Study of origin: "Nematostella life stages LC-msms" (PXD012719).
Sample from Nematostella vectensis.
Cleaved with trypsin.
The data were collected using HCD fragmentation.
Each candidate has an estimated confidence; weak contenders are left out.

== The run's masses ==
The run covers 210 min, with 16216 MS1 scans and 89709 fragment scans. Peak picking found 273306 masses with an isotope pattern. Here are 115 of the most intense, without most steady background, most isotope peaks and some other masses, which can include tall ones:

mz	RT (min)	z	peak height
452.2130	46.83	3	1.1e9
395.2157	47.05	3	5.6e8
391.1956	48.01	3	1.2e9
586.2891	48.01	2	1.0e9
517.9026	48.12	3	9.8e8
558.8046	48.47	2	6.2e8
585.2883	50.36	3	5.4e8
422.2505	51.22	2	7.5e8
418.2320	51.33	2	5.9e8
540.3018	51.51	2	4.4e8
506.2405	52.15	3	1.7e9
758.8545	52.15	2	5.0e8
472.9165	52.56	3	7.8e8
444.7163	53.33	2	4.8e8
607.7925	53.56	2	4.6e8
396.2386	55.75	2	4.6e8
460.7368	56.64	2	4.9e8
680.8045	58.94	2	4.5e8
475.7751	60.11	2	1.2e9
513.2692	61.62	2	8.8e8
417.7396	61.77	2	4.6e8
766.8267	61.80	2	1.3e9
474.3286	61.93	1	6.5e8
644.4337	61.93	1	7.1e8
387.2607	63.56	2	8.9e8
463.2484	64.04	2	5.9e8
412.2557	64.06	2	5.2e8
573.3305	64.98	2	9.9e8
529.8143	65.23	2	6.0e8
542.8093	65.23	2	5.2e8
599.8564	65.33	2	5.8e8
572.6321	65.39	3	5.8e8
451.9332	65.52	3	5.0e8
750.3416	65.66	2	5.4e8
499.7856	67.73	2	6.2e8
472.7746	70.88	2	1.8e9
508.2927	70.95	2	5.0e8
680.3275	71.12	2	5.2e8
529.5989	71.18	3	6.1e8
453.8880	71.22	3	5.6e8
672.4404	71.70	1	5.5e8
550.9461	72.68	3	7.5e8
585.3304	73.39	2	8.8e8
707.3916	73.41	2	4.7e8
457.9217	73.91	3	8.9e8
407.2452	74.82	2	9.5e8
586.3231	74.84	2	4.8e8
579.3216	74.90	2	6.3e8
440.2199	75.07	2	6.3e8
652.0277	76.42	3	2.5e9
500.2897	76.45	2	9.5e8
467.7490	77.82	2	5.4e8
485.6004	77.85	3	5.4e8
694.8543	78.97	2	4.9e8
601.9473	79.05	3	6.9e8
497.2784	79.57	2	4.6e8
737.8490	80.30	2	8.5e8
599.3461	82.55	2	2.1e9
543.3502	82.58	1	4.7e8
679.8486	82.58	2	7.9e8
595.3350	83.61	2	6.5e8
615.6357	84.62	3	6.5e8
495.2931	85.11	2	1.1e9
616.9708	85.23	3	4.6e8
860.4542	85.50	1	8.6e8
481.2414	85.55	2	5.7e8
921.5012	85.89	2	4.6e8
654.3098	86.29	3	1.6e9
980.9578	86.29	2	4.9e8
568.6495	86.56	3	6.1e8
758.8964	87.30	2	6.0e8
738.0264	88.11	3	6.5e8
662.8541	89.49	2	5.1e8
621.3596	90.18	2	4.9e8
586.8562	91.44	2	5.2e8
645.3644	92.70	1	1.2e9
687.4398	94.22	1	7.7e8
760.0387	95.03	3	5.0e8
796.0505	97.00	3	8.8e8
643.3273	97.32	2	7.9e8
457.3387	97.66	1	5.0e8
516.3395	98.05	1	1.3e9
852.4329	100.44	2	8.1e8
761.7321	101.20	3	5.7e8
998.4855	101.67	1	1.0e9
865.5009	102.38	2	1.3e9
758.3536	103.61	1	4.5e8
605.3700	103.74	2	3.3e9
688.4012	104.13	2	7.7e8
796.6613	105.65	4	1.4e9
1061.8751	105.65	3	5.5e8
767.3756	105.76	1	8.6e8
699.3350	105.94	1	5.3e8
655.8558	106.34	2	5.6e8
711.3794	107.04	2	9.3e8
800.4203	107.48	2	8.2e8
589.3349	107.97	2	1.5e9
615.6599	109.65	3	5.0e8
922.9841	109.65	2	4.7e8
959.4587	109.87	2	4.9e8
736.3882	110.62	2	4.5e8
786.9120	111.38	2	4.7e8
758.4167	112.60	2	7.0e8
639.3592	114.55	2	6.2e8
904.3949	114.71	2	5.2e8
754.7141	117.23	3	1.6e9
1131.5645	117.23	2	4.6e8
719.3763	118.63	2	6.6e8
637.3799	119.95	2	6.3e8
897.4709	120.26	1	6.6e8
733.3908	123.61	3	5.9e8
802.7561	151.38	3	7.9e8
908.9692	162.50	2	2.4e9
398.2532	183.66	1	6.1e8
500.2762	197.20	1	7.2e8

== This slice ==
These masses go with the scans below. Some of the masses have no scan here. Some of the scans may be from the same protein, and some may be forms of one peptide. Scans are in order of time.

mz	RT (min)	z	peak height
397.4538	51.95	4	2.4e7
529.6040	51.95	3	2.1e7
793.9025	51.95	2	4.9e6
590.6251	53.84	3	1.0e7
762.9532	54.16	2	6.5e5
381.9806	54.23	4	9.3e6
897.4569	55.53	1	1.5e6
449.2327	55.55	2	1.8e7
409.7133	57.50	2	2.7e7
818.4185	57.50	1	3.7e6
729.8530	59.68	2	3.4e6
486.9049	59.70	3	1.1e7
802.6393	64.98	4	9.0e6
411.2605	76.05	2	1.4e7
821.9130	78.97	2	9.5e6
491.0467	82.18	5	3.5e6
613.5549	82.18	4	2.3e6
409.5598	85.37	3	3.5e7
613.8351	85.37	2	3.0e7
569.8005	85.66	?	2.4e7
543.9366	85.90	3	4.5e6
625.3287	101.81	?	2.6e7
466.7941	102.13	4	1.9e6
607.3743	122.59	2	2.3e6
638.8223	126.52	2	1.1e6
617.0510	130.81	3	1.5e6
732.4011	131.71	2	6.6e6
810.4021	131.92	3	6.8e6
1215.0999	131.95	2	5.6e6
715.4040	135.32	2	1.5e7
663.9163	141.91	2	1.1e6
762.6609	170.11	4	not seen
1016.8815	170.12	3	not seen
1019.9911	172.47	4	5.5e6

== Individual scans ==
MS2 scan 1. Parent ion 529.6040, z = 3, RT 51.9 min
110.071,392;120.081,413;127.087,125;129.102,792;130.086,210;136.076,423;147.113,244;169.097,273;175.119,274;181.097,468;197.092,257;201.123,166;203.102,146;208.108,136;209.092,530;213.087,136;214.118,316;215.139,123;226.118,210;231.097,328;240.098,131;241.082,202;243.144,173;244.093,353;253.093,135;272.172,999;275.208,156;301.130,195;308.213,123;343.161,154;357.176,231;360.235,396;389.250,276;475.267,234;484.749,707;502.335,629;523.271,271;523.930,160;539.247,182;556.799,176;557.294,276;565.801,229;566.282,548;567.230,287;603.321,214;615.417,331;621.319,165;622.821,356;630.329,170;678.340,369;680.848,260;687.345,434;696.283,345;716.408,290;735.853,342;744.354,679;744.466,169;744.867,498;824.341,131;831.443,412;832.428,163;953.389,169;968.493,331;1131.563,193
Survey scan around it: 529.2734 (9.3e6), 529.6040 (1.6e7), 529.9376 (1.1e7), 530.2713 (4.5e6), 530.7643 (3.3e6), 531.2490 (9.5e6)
Best hit: VNELYHDLQDGRK, probability 99%
Protein: Spectrin beta chain (NEMVEDRAFT_v1g165235, A7S1C0)
Peak assignments:
110.071 immonium H
129.102 y1-H2O
130.086 y1-NH3
136.076 immonium Y
147.113 y1
197.092 b2-NH3
214.118 b2
343.161 b3
357.176 internal NEL
360.235 y3
475.267 y4
484.749 y8^2+
523.930 precursor-NH3^3+
566.282 y9^2+
603.321 y5
622.821 y10^2+
678.340 y11-H2O^2+
687.345 y11^2+
716.408 y6
735.853 y12-NH3^2+
744.354 y12^2+
831.443 y7
968.493 y8
1131.563 y9

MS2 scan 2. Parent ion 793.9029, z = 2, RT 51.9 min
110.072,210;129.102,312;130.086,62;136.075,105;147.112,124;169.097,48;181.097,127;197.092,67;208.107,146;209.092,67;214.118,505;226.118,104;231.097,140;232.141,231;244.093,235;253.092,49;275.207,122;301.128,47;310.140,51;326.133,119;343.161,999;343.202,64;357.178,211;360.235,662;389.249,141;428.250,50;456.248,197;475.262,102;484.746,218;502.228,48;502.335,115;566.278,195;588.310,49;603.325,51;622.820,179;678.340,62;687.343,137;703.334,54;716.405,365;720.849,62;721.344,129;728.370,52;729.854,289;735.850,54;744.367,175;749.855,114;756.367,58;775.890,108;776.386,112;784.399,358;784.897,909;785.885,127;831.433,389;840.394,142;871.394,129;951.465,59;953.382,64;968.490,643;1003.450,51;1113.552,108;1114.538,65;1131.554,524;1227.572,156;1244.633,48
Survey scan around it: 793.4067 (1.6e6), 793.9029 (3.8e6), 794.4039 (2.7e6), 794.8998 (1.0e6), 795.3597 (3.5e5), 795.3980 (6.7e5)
Same neutral mass as scan 1, at another charge and at about the same time. Recurring here: that scan's y7, y8, y8^2+, y9, y9^2+, y10^2+, y11^2+ and y12^2+.
Best hit: VNELYHDLQDGRK, probability 99%
Protein: Spectrin beta chain (NEMVEDRAFT_v1g165235, A7S1C0)
Peak assignments:
110.072 immonium H
129.102 y1-H2O
130.086 y1-NH3
136.075 immonium Y
147.112 y1
197.092 b2-NH3
214.118 b2
244.093 internal NE
253.092 internal HD
301.128 internal YH
326.133 b3-NH3
343.161 b3
357.178 internal NEL
360.235 y3
428.250 a4
456.248 b4
475.262 y4
484.746 y8^2+
566.278 y9^2+
603.325 y5
622.820 y10^2+
678.340 y11-H2O^2+
687.343 y11^2+
716.405 y6
720.849 b12^2+
728.370 a6
735.850 y12-NH3^2+
744.367 y12^2+
756.367 b6
784.897 precursor-H2O^2+
831.433 y7
871.394 b7
951.465 y8-NH3
968.490 y8
1113.552 y9-H2O
1114.538 y9-NH3
1131.554 y9
1227.572 b10
1244.633 y10

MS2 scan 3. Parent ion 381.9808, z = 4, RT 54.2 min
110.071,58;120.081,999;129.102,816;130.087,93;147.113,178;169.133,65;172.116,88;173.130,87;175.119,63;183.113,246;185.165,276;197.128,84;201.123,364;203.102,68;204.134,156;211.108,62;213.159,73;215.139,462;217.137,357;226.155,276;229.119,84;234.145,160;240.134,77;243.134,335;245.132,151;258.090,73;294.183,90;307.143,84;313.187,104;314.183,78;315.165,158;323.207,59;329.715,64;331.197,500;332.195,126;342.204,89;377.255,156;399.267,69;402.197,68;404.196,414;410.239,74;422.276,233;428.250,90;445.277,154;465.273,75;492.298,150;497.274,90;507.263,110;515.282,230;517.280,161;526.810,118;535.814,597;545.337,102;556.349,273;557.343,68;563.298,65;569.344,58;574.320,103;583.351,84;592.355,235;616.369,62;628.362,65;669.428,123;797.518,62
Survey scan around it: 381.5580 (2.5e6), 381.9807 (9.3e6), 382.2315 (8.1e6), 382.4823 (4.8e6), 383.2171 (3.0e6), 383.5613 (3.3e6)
Best hit: LEVLSGEKLPKPSK, probability 98%
Protein: Spectrin beta chain (NEMVEDRAFT_v1g165235, A7S1C0)
Peak assignments:
129.102 y1-H2O
130.087 y1-NH3
147.113 y1
215.139 a2
234.145 y2
243.134 b2
313.187 y3-H2O
315.165 internal GEK
323.207 internal PKP
331.197 y3
342.204 b3
399.267 y7^2+
402.197 internal SGEK
410.239 internal PKPS
428.250 internal GEKL
492.298 y9^2+
526.810 y10-H2O^2+
535.814 y10^2+
556.349 y5
583.351 y11-H2O^2+
592.355 y11^2+
669.428 y6
797.518 y7

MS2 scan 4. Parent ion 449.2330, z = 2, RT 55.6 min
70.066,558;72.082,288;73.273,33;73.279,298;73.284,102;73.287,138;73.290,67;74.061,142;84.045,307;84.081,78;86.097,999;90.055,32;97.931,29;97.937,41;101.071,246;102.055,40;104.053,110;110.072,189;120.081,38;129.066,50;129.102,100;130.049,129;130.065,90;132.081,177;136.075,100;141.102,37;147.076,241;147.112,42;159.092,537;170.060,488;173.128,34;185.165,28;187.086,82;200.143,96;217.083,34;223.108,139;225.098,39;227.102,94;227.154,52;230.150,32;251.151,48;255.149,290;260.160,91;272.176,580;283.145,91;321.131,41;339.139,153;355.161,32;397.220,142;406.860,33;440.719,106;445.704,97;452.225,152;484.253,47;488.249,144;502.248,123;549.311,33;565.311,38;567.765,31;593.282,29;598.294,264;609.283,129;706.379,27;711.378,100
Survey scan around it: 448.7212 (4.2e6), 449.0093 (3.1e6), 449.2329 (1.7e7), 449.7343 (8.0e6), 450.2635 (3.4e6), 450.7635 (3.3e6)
Best hit: WINSHLQ, probability 95%
Protein: Spectrin beta chain (NEMVEDRAFT_v1g165235, A7S1C0)
Peak assignments:
84.045 immonium Q-NH3
86.097 immonium L/I
101.071 immonium Q
110.072 immonium H
129.066 y1-H2O
130.049 y1-NH3
147.076 y1
159.092 immonium W
260.160 y2
272.176 a2
321.131 internal NSH-H2O
339.139 internal NSH
397.220 y3
440.719 precursor-NH3^2+
452.225 internal INSH
484.253 y4
598.294 y5
711.378 y6

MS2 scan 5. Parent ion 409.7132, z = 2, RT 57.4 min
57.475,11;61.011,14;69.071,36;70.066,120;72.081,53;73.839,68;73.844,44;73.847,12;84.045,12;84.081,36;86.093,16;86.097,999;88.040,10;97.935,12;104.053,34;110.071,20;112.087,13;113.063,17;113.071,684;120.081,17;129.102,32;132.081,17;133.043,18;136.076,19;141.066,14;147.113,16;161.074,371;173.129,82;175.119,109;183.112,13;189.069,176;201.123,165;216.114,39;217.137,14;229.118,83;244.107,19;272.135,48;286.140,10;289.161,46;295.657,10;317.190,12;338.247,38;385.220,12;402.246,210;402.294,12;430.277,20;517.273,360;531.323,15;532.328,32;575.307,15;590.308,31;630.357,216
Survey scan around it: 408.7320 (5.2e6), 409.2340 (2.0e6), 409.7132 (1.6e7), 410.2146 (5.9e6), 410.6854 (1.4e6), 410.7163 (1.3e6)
Best hit: GMIDINR, probability 95%
Protein: Spectrin beta chain (NEMVEDRAFT_v1g165235, A7S1C0)
Peak assignments:
86.097 immonium L/I
88.040 immonium D
104.053 immonium M
112.087 immonium R-NH3
161.074 a2
175.119 y1
189.069 b2
201.123 internal ID-CO
229.118 internal ID
272.135 y2-NH3
289.161 y2
385.220 y3-NH3
402.246 y3
517.273 y4
630.357 y5

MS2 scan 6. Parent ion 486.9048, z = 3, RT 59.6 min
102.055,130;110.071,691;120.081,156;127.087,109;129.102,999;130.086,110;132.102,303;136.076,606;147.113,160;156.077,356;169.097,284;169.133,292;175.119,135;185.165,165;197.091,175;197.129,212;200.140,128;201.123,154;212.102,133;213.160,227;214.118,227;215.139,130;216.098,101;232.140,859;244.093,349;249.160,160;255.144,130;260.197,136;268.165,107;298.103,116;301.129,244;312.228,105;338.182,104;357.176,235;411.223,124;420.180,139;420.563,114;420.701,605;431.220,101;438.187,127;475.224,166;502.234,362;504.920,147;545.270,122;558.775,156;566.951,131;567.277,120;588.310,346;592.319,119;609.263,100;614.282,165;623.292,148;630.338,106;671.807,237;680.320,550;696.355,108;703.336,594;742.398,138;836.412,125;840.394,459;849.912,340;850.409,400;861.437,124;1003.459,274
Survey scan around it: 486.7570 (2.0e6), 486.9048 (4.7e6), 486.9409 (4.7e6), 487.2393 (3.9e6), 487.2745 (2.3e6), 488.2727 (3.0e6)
Compared with scan 1, the neutral mass is about 128.10 Da lighter. Shared peaks include scan 1's b2. Shifted by that mass: scan 1's y3 to 232.140 (y2 here), y5 to 475.224 (y4 here), y6 to 588.310 (y5 here), y7 to 703.336 (y6 here), y8 to 840.394 (y7 here).
Best hit: VNELYHDLQDGR, probability 99%
Protein: Spectrin beta chain (NEMVEDRAFT_v1g165235, A7S1C0)
Peak assignments:
102.055 immonium E
110.071 immonium H
136.076 immonium Y
175.119 y1
197.091 b2-NH3
214.118 b2
216.098 internal NE-CO
232.140 y2
244.093 internal NE
301.129 internal YH
357.176 internal NEL
420.701 y7^2+
475.224 y4
502.234 y8^2+
558.775 y9^2+
588.310 y5
614.282 b10^2+
623.292 y10^2+
671.807 y11-NH3^2+
680.320 y11^2+
703.336 y6
840.394 y7
1003.459 y8

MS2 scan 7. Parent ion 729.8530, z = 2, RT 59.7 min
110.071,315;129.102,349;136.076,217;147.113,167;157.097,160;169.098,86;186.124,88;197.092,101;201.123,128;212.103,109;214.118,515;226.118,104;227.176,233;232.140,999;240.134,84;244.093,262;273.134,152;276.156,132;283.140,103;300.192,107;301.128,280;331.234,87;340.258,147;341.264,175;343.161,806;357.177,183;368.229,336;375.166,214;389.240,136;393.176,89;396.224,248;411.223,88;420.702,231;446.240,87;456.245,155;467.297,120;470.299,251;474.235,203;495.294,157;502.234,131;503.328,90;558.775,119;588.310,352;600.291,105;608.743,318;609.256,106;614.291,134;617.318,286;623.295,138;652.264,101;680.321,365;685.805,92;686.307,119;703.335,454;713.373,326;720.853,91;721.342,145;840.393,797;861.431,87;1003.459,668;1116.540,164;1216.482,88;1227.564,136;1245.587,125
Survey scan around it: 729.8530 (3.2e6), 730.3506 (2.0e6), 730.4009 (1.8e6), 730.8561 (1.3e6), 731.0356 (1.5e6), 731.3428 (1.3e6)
Same neutral mass as scan 6, at another charge and at about the same time. Recurring here: that scan's y6, y7, y7^2+, y8, y8^2+, y9^2+, y10^2+ and y11^2+.
Best hit: VNELYHDLQDGR, probability 99%
Protein: Spectrin beta chain (NEMVEDRAFT_v1g165235, A7S1C0)
Peak assignments:
110.071 immonium H
136.076 immonium Y
186.124 a2
197.092 b2-NH3
214.118 b2
232.140 y2
244.093 internal NE
273.134 internal YH-CO
301.128 internal YH
343.161 b3
357.177 internal NEL
420.702 y7^2+
456.245 b4
502.234 y8^2+
558.775 y9^2+
588.310 y5
614.291 b10^2+
623.295 y10^2+
680.321 y11^2+
686.307 y6-NH3
703.335 y6
720.853 precursor-H2O^2+
721.342 precursor-NH3^2+
840.393 y7
1003.459 y8
1116.540 y9
1227.564 b10
1245.587 y10

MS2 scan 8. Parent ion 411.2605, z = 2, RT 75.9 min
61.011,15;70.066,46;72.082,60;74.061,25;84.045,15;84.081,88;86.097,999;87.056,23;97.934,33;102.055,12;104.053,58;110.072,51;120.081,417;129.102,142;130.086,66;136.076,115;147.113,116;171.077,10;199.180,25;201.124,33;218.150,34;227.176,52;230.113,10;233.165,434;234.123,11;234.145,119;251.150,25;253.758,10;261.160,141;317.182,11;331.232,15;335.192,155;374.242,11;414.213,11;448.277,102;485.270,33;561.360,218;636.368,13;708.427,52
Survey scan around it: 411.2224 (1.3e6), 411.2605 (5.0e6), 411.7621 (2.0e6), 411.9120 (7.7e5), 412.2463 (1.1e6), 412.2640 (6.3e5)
Best hit: LFILTSK, probability 98%
Protein: Spectrin beta chain (NEMVEDRAFT_v1g165235, A7S1C0)
Peak assignments:
74.061 immonium T
84.081 immonium K-NH3
86.097 immonium L/I
120.081 immonium F
129.102 y1-H2O
130.086 y1-NH3
147.113 y1
199.180 internal IL-CO
227.176 internal IL
233.165 a2
234.145 y2
261.160 b2
317.182 y3-H2O
335.192 y3
374.242 b3
448.277 y4
561.360 y5
708.427 y6

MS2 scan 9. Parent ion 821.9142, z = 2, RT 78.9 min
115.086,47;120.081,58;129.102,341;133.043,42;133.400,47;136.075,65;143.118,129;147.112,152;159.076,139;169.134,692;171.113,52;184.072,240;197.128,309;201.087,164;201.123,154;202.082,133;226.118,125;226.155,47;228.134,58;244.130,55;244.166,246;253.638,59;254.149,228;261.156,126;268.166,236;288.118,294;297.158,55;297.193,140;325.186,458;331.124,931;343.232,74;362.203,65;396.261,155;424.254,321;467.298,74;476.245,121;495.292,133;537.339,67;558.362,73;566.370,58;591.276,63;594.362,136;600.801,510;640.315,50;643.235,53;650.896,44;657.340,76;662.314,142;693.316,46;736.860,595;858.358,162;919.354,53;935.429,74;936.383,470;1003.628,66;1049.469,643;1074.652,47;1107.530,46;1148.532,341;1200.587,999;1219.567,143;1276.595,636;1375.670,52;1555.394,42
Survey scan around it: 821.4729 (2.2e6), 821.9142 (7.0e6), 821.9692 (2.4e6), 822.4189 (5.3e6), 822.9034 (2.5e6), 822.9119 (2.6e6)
Best hit: GLPVGAVINC[+57.0215]ADNTGGK, probability 99%
Protein: Large ribosomal subunit protein uL14 (NEMVEDRAFT_v1g94285, A7RUW3)
Peak assignments:
129.102 y1-H2O
133.043 immonium C(cam)
143.118 a2
147.112 y1
171.113 b2
228.134 internal VGA
244.130 y3-NH3
254.149 internal PVG
261.156 y3
268.166 b3
325.186 internal PVGA
331.124 internal DNT
362.203 y4
396.261 a5
424.254 b5
467.298 a6
476.245 y5
495.292 b6
537.339 internal PVGAVI
591.276 y6
594.362 b7
662.314 y7
736.860 y15^2+
919.354 y9-NH3
936.383 y9
1049.469 y10
1148.532 y11
1219.567 y12
1276.595 y13
1375.670 y14

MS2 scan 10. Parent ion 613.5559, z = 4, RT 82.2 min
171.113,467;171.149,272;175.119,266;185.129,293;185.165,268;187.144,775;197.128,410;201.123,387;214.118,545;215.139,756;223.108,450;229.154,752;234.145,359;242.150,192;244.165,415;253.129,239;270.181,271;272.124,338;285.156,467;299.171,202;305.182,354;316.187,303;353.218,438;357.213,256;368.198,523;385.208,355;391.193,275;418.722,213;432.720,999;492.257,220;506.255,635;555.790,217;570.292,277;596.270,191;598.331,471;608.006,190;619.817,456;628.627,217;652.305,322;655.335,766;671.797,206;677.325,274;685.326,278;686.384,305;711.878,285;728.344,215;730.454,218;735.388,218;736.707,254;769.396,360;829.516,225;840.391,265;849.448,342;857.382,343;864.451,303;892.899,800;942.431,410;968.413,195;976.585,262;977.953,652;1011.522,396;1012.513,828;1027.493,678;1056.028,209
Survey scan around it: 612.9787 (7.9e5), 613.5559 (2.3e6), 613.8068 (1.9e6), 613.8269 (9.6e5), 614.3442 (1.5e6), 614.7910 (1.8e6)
Best hit: VNAIVAVAEELHRENYHDSER, probability 99%
Protein: Spectrin beta chain (NEMVEDRAFT_v1g165235, A7S1C0)
Peak assignments:
175.119 y1
214.118 b2
242.150 internal AVA
270.181 internal VAV
285.156 b3
299.171 internal NAI
391.193 y3
628.627 y15^3+
652.305 y16^3+
671.797 y10^2+
685.326 y17^3+
728.344 y11^2+
857.382 y13^2+
892.899 y14^2+
942.431 y15^2+
977.953 y16^2+
1027.493 y17^2+
Looks chimeric with: RLNVDHEFVQAIIASK (3+, m/z 614.01): y2 234.145, y3 305.182, b5 598.331, b6 735.388, y8 829.516, y9 976.585

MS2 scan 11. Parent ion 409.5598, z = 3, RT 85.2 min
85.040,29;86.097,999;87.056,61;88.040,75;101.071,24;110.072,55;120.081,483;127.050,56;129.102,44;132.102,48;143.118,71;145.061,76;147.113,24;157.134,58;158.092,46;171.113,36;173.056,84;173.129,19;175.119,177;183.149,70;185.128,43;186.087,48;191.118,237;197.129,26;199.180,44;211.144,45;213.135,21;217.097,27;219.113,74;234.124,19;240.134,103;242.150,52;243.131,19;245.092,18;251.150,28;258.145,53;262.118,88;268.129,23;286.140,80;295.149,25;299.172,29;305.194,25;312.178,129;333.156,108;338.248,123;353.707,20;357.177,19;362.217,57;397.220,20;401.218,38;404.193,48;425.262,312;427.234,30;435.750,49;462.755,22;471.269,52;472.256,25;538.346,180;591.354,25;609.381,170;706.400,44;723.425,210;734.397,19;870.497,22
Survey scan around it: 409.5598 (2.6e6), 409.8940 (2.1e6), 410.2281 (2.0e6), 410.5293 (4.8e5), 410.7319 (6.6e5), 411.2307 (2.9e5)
Best hit: DGLAFNAIIHR, probability 99%
Protein: Spectrin beta chain (NEMVEDRAFT_v1g165235, A7S1C0)
Peak assignments:
86.097 immonium L/I
87.056 immonium N
88.040 a1
110.072 immonium H
120.081 immonium F
143.118 internal GL-CO
145.061 a2
157.134 internal LA-CO
158.092 y1-NH3
171.113 internal GL
173.056 b2
175.119 y1
185.128 internal LA
186.087 internal NA
191.118 internal AF-CO
213.135 y3^2+
219.113 internal AF
234.124 internal FN-CO
242.150 internal GLA
251.150 internal IH
258.145 a3
262.118 internal FN
268.129 b3-H2O
286.140 b3
295.149 y2-NH3
299.172 internal NAI
305.194 y5^2+
312.178 y2
333.156 internal AFN
353.707 y6-NH3^2+
357.177 b4
362.217 y6^2+
404.193 internal AFNA
425.262 y3
427.234 y7-NH3^2+
435.750 y7^2+
462.755 y8-NH3^2+
471.269 y8^2+
538.346 y4
609.381 y5
706.400 y6-NH3
723.425 y6
870.497 y7

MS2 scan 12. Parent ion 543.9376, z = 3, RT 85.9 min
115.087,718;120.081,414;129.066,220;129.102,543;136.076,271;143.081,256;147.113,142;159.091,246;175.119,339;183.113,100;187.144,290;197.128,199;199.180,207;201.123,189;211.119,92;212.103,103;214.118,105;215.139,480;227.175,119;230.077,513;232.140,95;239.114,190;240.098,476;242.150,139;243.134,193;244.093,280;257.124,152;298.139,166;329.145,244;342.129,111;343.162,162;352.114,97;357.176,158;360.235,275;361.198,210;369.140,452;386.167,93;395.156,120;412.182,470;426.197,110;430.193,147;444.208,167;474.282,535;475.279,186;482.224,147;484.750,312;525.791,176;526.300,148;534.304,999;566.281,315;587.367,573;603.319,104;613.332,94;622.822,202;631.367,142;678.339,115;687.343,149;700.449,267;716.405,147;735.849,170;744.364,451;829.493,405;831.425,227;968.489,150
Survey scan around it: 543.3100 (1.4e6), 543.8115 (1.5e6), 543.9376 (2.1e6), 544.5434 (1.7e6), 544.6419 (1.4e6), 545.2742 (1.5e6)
Compared with scan 2, this peptide measures about 43.00 Da heavier. Shared peaks include scan 2's y6, y7, y8, y8^2+, y9^2+, y10^2+, y11^2+ and y12^2+. Shifted by that mass: that scan's b2 to 257.124, b3 to 386.167.
Best hit: [+43.0058]-VNELYHDLQDGRK, probability 65%
Protein: Spectrin beta chain (NEMVEDRAFT_v1g165235, A7S1C0), if the peptide is right
Peak assignments:
115.087 a1
129.102 y1-H2O
136.076 immonium Y
143.081 b1
147.113 y1
239.114 b2-H2O
240.098 b2-NH3
257.124 b2
357.176 internal NEL
360.235 y3
369.140 b3-NH3
386.167 b3
482.224 b4-NH3
484.750 y8^2+
566.281 y9^2+
603.319 y5
622.822 y10^2+
678.339 y11-H2O^2+
687.343 y11^2+
716.405 y6
735.849 y12-NH3^2+
744.364 y12^2+
831.425 y7
968.489 y8

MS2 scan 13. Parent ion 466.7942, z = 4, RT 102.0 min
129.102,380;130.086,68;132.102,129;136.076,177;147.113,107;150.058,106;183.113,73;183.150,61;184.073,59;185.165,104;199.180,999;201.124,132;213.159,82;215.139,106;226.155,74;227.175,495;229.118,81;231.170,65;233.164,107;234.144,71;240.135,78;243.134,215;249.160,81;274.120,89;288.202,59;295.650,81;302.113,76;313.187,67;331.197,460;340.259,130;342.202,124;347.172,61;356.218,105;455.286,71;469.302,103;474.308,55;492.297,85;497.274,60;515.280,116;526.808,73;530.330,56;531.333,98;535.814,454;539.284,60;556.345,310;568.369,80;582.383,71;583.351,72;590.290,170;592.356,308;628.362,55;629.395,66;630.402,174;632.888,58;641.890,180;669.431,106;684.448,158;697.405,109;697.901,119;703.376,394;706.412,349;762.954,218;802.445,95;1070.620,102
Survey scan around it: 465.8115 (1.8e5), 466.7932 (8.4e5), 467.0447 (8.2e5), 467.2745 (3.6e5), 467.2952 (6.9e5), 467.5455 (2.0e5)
Relative to scan 3, the neutral mass is about 339.25 Da heavier. Recurring here: scan 3's y1, y2, y3, y5, y6, y9^2+, y10^2+ and y11^2+. Moved by the same mass: that scan's b2 to 582.383 (b5 here).
Best hit: ILLLEVLSGEKLPKPSK, probability 99%
Protein: Spectrin beta chain (NEMVEDRAFT_v1g165235, A7S1C0)
Peak assignments:
129.102 y1-H2O
130.086 y1-NH3
147.113 y1
183.113 internal LS-H2O
185.165 internal VL-CO
199.180 a2
201.124 internal LS
213.159 internal VL
215.139 internal LE-CO
226.155 internal PK
227.175 b2
229.118 internal EV
234.144 y2
243.134 internal LE
313.187 y3-H2O
331.197 y3
340.259 b3
342.202 internal LEV
356.218 internal LLE
455.286 internal LLEV
469.302 internal LLLE
492.297 y9^2+
526.808 y10-H2O^2+
535.814 y10^2+
556.345 y5
582.383 b5
583.351 y11-H2O^2+
592.356 y11^2+
632.888 y12-H2O^2+
641.890 y12^2+
669.431 y6
697.405 y13-H2O^2+
697.901 y13-NH3^2+
706.412 y13^2+
762.954 y14^2+
1070.620 y10

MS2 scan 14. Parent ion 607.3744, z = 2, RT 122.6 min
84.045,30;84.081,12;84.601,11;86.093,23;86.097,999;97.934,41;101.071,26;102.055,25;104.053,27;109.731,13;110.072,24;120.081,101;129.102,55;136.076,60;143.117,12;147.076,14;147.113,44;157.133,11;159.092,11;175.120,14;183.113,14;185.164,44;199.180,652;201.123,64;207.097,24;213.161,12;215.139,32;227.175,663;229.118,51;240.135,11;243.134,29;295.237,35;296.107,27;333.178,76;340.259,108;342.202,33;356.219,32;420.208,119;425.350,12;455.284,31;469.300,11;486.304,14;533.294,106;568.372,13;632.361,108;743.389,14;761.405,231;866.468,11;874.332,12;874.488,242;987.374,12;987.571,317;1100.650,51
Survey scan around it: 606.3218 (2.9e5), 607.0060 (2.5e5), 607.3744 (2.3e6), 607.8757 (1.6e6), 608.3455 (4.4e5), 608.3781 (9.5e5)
Against scan 13, this peptide measures about 650.41 Da lighter. Shared peaks include that scan's b2, b3 and y1. Moved by the same mass: scan 13's y10 to 420.208 (y4 here).
Best hit: ILLLEVLSGEK, probability 99%
Protein: Spectrin beta chain (NEMVEDRAFT_v1g165235, A7S1C0)
Peak assignments:
84.045 immonium E-H2O
84.081 immonium K-NH3
86.097 immonium L/I
102.055 immonium E
129.102 y1-H2O
147.113 y1
183.113 internal LS-H2O
185.164 internal VL-CO
199.180 a2
201.123 internal LS
213.161 internal VL
215.139 internal LE-CO
227.175 b2
229.118 internal EV
243.134 internal LE
333.178 y3
340.259 b3
342.202 internal LEV
356.219 internal LLE
420.208 y4
455.284 internal LLEV
469.300 internal LLLE
533.294 y5
632.361 y6
743.389 y7-H2O
761.405 y7
874.488 y8
987.571 y9
1100.650 y10

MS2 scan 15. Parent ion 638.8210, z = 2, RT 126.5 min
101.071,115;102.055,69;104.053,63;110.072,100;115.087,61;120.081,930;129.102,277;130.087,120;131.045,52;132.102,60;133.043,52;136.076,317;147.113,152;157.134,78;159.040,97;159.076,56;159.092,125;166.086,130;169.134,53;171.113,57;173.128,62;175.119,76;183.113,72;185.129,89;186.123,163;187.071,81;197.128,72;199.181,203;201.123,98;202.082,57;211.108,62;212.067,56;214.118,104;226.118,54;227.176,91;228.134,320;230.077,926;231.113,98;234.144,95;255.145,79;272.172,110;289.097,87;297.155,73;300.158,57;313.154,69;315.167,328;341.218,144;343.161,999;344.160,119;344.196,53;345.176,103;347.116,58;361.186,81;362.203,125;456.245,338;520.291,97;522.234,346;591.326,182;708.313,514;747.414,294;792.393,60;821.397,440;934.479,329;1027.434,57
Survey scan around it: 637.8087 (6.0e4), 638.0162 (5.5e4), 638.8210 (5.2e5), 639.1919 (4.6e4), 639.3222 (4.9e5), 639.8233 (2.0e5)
Best hit: [+43.0058]-DALLLWC[+57.0215]QSK, probability 85%
Protein: Spectrin beta chain (NEMVEDRAFT_v1g165235, A7S1C0)
Peak assignments:
101.071 immonium Q
129.102 y1-H2O
130.087 y1-NH3
131.045 a1
133.043 immonium C(cam)
147.113 y1
157.134 internal AL-CO
159.040 b1
159.092 immonium W
185.129 internal AL
199.181 internal LL-CO
202.082 a2
212.067 b2-H2O
227.176 internal LL
230.077 b2
234.144 y2
289.097 internal C[+57.0215]Q
315.167 a3
343.161 b3
344.196 y3-H2O
345.176 y3-NH3
347.116 internal WC[+57.0215]
362.203 y3
456.245 b4
522.234 y4
708.313 y5
821.397 y6
934.479 y7

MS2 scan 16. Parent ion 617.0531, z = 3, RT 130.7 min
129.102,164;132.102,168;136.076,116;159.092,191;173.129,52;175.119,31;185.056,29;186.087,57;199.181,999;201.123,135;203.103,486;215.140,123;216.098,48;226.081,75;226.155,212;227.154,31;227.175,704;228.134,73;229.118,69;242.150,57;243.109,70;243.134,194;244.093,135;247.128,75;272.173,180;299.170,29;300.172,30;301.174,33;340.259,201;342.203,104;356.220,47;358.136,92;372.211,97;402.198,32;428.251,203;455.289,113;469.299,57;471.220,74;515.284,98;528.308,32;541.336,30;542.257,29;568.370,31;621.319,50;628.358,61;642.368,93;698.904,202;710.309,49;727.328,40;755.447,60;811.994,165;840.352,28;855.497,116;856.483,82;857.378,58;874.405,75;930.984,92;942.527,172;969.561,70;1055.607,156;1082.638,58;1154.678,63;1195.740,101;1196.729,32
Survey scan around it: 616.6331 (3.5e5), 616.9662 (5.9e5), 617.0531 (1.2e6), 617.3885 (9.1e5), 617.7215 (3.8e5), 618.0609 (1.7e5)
Compared with scan 14, this peptide measures about 635.40 Da heavier. Recurring here: scan 14's b2 and b3. Shifted by that mass: that scan's y4 to 1055.607 (y10 here).
Best hit: LILLLEVLSGEKLPKPS, probability 99%
Protein: Spectrin beta chain (NEMVEDRAFT_v1g165235, A7S1C0)
Peak assignments:
173.129 internal LS-CO
199.181 a2
201.123 internal LS
203.103 y2
215.140 internal LE-CO
226.155 internal PK
227.175 b2
229.118 internal EV
243.134 internal LE
340.259 b3
342.203 internal LEV
356.220 internal LLE
402.198 internal SGEK
428.251 y4
455.289 internal LLEV
469.299 internal LLLE
528.308 y10^2+
541.336 y5
642.368 y12^2+
698.904 y13^2+
755.447 y14^2+
811.994 y15^2+
855.497 y8
942.527 y9
1055.607 y10
1154.678 y11

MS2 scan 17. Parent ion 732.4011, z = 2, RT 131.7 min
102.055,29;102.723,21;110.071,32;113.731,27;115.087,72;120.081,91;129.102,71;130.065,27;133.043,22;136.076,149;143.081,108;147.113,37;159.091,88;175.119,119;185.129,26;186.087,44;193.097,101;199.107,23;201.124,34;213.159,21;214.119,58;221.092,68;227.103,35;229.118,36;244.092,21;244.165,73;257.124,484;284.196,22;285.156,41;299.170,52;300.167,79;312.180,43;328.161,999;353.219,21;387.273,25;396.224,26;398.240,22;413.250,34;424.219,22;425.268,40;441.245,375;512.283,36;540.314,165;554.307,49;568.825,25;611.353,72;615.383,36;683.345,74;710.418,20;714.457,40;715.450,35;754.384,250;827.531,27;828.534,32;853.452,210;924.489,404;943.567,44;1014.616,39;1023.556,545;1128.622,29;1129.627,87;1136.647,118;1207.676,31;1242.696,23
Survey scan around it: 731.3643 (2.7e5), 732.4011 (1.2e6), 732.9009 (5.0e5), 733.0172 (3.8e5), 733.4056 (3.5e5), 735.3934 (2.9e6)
Best hit: [+43.0058]-VNAIVAVAEELHR, probability 90%
Protein: Spectrin beta chain (NEMVEDRAFT_v1g165235, A7S1C0)
Peak assignments:
102.055 immonium E
110.071 immonium H
115.087 a1
143.081 b1
175.119 y1
185.129 internal AI
186.087 internal NA
213.159 internal IV
257.124 b2
284.196 internal AIV
299.170 internal NAI
300.167 a3
312.180 y2
328.161 b3
398.240 internal NAIV
413.250 a4
424.219 b4-NH3
441.245 b4
512.283 y9^2+
540.314 b5
554.307 y4
568.825 y10^2+
611.353 b6
683.345 y5
710.418 b7
754.384 y6
853.452 y7
924.489 y8
1023.556 y9
1136.647 y10
1207.676 y11

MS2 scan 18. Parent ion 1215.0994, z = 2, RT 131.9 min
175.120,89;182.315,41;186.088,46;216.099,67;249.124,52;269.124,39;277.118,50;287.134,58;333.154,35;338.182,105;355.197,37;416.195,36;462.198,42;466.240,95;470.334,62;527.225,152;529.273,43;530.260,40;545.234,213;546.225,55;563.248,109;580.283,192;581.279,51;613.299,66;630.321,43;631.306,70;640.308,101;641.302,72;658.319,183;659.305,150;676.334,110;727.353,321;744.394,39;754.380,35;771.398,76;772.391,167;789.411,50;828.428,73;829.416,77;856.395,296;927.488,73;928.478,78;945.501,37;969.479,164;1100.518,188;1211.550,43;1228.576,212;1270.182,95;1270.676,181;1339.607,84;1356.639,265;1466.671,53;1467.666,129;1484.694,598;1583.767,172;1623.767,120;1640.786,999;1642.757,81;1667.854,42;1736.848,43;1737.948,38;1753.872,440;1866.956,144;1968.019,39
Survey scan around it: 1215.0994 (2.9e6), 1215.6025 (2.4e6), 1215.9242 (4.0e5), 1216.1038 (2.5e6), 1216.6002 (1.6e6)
Best hit: EFANTLLGVQQQMLEFNQYR, probability 99%
Protein: Spectrin beta chain (NEMVEDRAFT_v1g165235, A7S1C0)
Peak assignments:
175.120 y1
186.088 internal AN
216.099 internal NT
249.124 a2
269.124 internal ANT-H2O
277.118 b2
287.134 internal ANT
333.154 internal FAN
338.182 y2
462.198 b4
466.240 y3
545.234 b5-H2O
546.225 b5-NH3
563.248 b5
580.283 y4
658.319 b6-H2O
659.305 b6-NH3
676.334 b6
727.353 y5
771.398 b7-H2O
772.391 b7-NH3
789.411 b7
828.428 b8-H2O
829.416 b8-NH3
856.395 y6
927.488 b9-H2O
928.478 b9-NH3
945.501 b9
969.479 y7
1100.518 y8
1211.550 y9-NH3
1228.576 y9
1339.607 y10-NH3
1356.639 y10
1466.671 y11-H2O
1467.666 y11-NH3
1484.694 y11
1583.767 y12
1623.767 y13-NH3
1640.786 y13
1736.848 y14-NH3
1753.872 y14
1866.956 y15
1968.019 y16

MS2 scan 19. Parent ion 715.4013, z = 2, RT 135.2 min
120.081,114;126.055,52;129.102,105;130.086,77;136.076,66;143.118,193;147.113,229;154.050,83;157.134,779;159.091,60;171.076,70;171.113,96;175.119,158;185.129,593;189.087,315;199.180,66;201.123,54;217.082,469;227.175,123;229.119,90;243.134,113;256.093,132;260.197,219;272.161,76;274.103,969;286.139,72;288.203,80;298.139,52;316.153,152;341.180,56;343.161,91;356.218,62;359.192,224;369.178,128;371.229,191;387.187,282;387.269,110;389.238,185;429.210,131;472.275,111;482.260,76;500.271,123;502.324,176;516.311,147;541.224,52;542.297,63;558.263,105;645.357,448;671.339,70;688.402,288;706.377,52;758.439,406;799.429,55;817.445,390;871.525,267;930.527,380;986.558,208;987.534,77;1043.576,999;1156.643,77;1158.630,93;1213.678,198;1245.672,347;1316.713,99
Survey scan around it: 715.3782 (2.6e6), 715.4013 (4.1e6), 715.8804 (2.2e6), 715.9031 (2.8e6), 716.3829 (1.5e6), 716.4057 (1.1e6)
Best hit: LASDLLEWIEIK, probability 99%
Protein: Spectrin beta chain (NEMVEDRAFT_v1g165235, A7S1C0)
Peak assignments:
129.102 y1-H2O
130.086 y1-NH3
147.113 y1
157.134 a2
159.091 immonium W
185.129 b2
256.093 internal ASD-H2O
260.197 y2
272.161 b3
274.103 internal ASD
356.218 internal LLE
359.192 a4
369.178 b4-H2O
371.229 y3-H2O
387.187 b4
389.238 y3
429.210 internal LEW
472.275 a5
482.260 b5-H2O
500.271 b5
502.324 y4
542.297 internal LLEW
688.402 y5
799.429 y6-H2O
817.445 y6
930.527 y7
1158.630 y9
1245.672 y10
1316.713 y11

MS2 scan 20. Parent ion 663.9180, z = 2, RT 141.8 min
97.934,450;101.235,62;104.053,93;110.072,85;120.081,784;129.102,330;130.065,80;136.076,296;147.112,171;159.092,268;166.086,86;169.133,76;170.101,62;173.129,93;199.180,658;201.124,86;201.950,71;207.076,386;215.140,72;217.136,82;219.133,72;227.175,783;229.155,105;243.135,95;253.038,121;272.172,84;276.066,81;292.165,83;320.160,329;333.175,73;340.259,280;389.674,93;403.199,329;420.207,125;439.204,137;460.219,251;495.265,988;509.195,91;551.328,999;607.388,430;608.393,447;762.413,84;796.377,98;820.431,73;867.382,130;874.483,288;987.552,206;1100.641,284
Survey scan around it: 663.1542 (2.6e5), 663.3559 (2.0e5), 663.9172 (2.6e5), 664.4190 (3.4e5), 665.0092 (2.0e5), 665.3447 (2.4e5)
Compared with scan 14, this peptide measures about 113.09 Da heavier. The peaks in common include that scan's b2, b3, y1, y3, y4, y8, y9 and y10.
Best hit: LILLLEVLSGEK, probability 99%
Protein: Spectrin beta chain (NEMVEDRAFT_v1g165235, A7S1C0)
Peak assignments:
129.102 y1-H2O
147.112 y1
199.180 a2
227.175 b2
333.175 y3
340.259 b3
420.207 y4
874.483 y8
987.552 y9
1100.641 y10

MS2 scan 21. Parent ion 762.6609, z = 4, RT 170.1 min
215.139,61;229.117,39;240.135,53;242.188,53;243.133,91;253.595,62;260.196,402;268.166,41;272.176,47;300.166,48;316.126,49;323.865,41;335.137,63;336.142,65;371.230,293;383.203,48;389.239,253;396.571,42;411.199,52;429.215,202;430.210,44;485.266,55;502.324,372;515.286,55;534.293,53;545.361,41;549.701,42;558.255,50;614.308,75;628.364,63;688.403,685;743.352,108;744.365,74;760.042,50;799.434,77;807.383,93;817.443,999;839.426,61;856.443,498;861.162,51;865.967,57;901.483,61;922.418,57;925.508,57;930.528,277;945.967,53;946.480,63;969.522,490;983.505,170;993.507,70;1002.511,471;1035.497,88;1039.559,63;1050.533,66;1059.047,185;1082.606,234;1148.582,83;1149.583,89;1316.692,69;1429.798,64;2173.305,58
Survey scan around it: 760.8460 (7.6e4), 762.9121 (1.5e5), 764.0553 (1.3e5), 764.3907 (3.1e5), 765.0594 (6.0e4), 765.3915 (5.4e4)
Best hit: IKENEELIIDYEKLASDLLEWIEIK as its M+1 isotope, probability 99%
Protein: Spectrin beta chain (NEMVEDRAFT_v1g165235, A7S1C0)
Peak assignments:
215.139 internal EL-CO
229.117 internal ID
242.188 b2
243.133 internal EL
260.196 y2
316.126 internal EW
371.230 b3
389.239 y3
429.215 internal LEW
485.266 b4
502.324 y4
534.293 internal YEKL
558.255 internal EWIE
614.308 b5
688.403 y5
743.352 b6
799.434 y6-H2O
817.443 y6
839.426 b7-NH3
856.443 b7
865.967 b14^2+
901.483 b15^2+
925.508 y15^2+
930.528 y7
969.522 b8
993.507 b17-H2O^2+
1002.511 b17^2+
1039.559 y17^2+
1050.533 b18-NH3^2+
1059.047 b18^2+
1082.606 b9
1316.692 y11
1429.798 y12

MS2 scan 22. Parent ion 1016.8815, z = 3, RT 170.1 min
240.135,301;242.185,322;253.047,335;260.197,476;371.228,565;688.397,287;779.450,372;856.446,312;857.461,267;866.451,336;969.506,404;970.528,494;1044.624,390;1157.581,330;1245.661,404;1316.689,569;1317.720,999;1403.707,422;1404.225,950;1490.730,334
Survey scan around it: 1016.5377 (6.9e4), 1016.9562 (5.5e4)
Best hit: IKENEELIIDYEKLASDLLEWIEIK as its M+2 isotope, probability 85%
Protein: Spectrin beta chain (NEMVEDRAFT_v1g165235, A7S1C0)
Peak assignments:
242.185 b2
260.197 y2
371.228 b3
688.397 y5
779.450 y13^2+
856.446 b7
857.461 b14-NH3^2+
1245.661 y10
1316.689 y11

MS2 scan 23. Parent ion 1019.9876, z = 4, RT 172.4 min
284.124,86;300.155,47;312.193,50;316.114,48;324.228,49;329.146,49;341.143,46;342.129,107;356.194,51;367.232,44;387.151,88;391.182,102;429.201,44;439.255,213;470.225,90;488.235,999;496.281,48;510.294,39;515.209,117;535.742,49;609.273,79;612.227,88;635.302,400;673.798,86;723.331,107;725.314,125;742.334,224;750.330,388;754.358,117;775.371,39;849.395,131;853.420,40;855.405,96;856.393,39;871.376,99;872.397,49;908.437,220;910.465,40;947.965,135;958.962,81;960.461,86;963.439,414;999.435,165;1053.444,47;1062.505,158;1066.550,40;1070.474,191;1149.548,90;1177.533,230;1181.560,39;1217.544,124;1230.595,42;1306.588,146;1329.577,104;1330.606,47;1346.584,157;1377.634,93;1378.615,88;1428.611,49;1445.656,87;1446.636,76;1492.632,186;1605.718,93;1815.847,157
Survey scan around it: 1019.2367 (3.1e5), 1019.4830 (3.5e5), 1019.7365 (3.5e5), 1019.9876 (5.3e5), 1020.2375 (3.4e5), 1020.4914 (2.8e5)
Best hit: ADAEQNLEQAFEVAETQLGITPLLDAEDVNVDFPDEK as its M+3 isotope, probability 65%; else ADAEQNLEQAFEVAETQ[+0.9840]LGITPLLDAEDVNVDFPDEK as its M+2 isotope, probability 35%
Protein: Spectrin beta chain (NEMVEDRAFT_v1g165235, A7S1C0)
Peak assignments under the best match:
300.155 internal EVA
312.193 internal ITP
316.114 internal DAE
324.228 internal PLL
329.146 internal AEQ
342.129 internal PDE
356.194 internal QNL
387.151 b4
391.182 y3
429.201 internal EVAE
439.255 internal PLLD
470.225 y4-H2O
488.235 y4
510.294 internal PLLDA
515.209 b5
612.227 b6-NH3
635.302 y5
725.314 b7-NH3
742.334 b7
750.330 y6
849.395 y7
871.376 b8
908.437 y16^2+
958.962 y17^2+
963.439 y8
999.435 b9
1053.444 b10-NH3
1062.505 y9
1070.474 b10
1177.533 y10
1217.544 b11
1306.588 y11
1346.584 b12
1428.611 b13-NH3
1445.656 b13
1492.632 y13
1605.718 y14
1815.847 y16

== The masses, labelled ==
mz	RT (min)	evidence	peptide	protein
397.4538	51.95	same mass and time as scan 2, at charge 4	VNELYHDLQDGRK	Spectrin beta chain (A7S1C0)
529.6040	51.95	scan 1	VNELYHDLQDGRK	Spectrin beta chain (A7S1C0)
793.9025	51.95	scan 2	VNELYHDLQDGRK	Spectrin beta chain (A7S1C0)
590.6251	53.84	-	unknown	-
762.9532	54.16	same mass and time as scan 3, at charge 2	LEVLSGEKLPKPSK	Spectrin beta chain (A7S1C0)
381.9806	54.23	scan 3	LEVLSGEKLPKPSK	Spectrin beta chain (A7S1C0)
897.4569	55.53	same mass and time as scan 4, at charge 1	WINSHLQ	Spectrin beta chain (A7S1C0)
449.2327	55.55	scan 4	WINSHLQ	Spectrin beta chain (A7S1C0)
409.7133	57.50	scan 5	GMIDINR	Spectrin beta chain (A7S1C0)
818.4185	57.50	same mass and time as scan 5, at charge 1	GMIDINR	Spectrin beta chain (A7S1C0)
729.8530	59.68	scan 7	VNELYHDLQDGR	Spectrin beta chain (A7S1C0)
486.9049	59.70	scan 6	VNELYHDLQDGR	Spectrin beta chain (A7S1C0)
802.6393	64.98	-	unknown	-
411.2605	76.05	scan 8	LFILTSK	Spectrin beta chain (A7S1C0)
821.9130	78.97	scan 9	GLPVGAVINC[+57.0215]ADNTGGK	Large ribosomal subunit protein uL14 (A7RUW3)
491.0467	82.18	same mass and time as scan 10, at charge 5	VNAIVAVAEELHRENYHDSER	Spectrin beta chain (A7S1C0)
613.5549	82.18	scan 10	VNAIVAVAEELHRENYHDSER	Spectrin beta chain (A7S1C0)
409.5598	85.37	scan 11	DGLAFNAIIHR	Spectrin beta chain (A7S1C0)
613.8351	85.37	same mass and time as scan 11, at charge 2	DGLAFNAIIHR	Spectrin beta chain (A7S1C0)
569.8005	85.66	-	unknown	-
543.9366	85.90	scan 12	[+43.0058]-VNELYHDLQDGRK (uncertain)	Spectrin beta chain (A7S1C0), if the peptide is right
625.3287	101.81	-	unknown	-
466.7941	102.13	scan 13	ILLLEVLSGEKLPKPSK	Spectrin beta chain (A7S1C0)
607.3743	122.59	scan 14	ILLLEVLSGEK	Spectrin beta chain (A7S1C0)
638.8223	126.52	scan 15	[+43.0058]-DALLLWC[+57.0215]QSK	Spectrin beta chain (A7S1C0)
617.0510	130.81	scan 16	LILLLEVLSGEKLPKPS	Spectrin beta chain (A7S1C0)
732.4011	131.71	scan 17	[+43.0058]-VNAIVAVAEELHR	Spectrin beta chain (A7S1C0)
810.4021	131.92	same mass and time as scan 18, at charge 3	EFANTLLGVQQQMLEFNQYR	Spectrin beta chain (A7S1C0)
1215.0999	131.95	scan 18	EFANTLLGVQQQMLEFNQYR	Spectrin beta chain (A7S1C0)
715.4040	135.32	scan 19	LASDLLEWIEIK	Spectrin beta chain (A7S1C0)
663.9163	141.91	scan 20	LILLLEVLSGEK	Spectrin beta chain (A7S1C0)
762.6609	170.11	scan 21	IKENEELIIDYEKLASDLLEWIEIK as its M+1 isotope	Spectrin beta chain (A7S1C0)
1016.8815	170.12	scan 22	IKENEELIIDYEKLASDLLEWIEIK as its M+2 isotope	Spectrin beta chain (A7S1C0)
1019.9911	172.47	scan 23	ADAEQNLEQAFEVAETQLGITPLLDAEDVNVDFPDEK as its M+3 isotope (uncertain)	Spectrin beta chain (A7S1C0)

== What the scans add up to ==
- Scans 1, 2, 3, 4, 5, 6, 7, 8, 10, 11, 13, 14, 15, 16, 17, 18, 19, 20, 21, 22 and 23: 18 peptides of Spectrin beta chain (NEMVEDRAFT_v1g165235, A7S1C0). These scans cover residues 33-39, 45-75, 146-155, 173-183, 197-233, 266-290, 298-317, 335-341, 357-363 and 447-467 of its 2297 residues. Scan 12 may belong here too.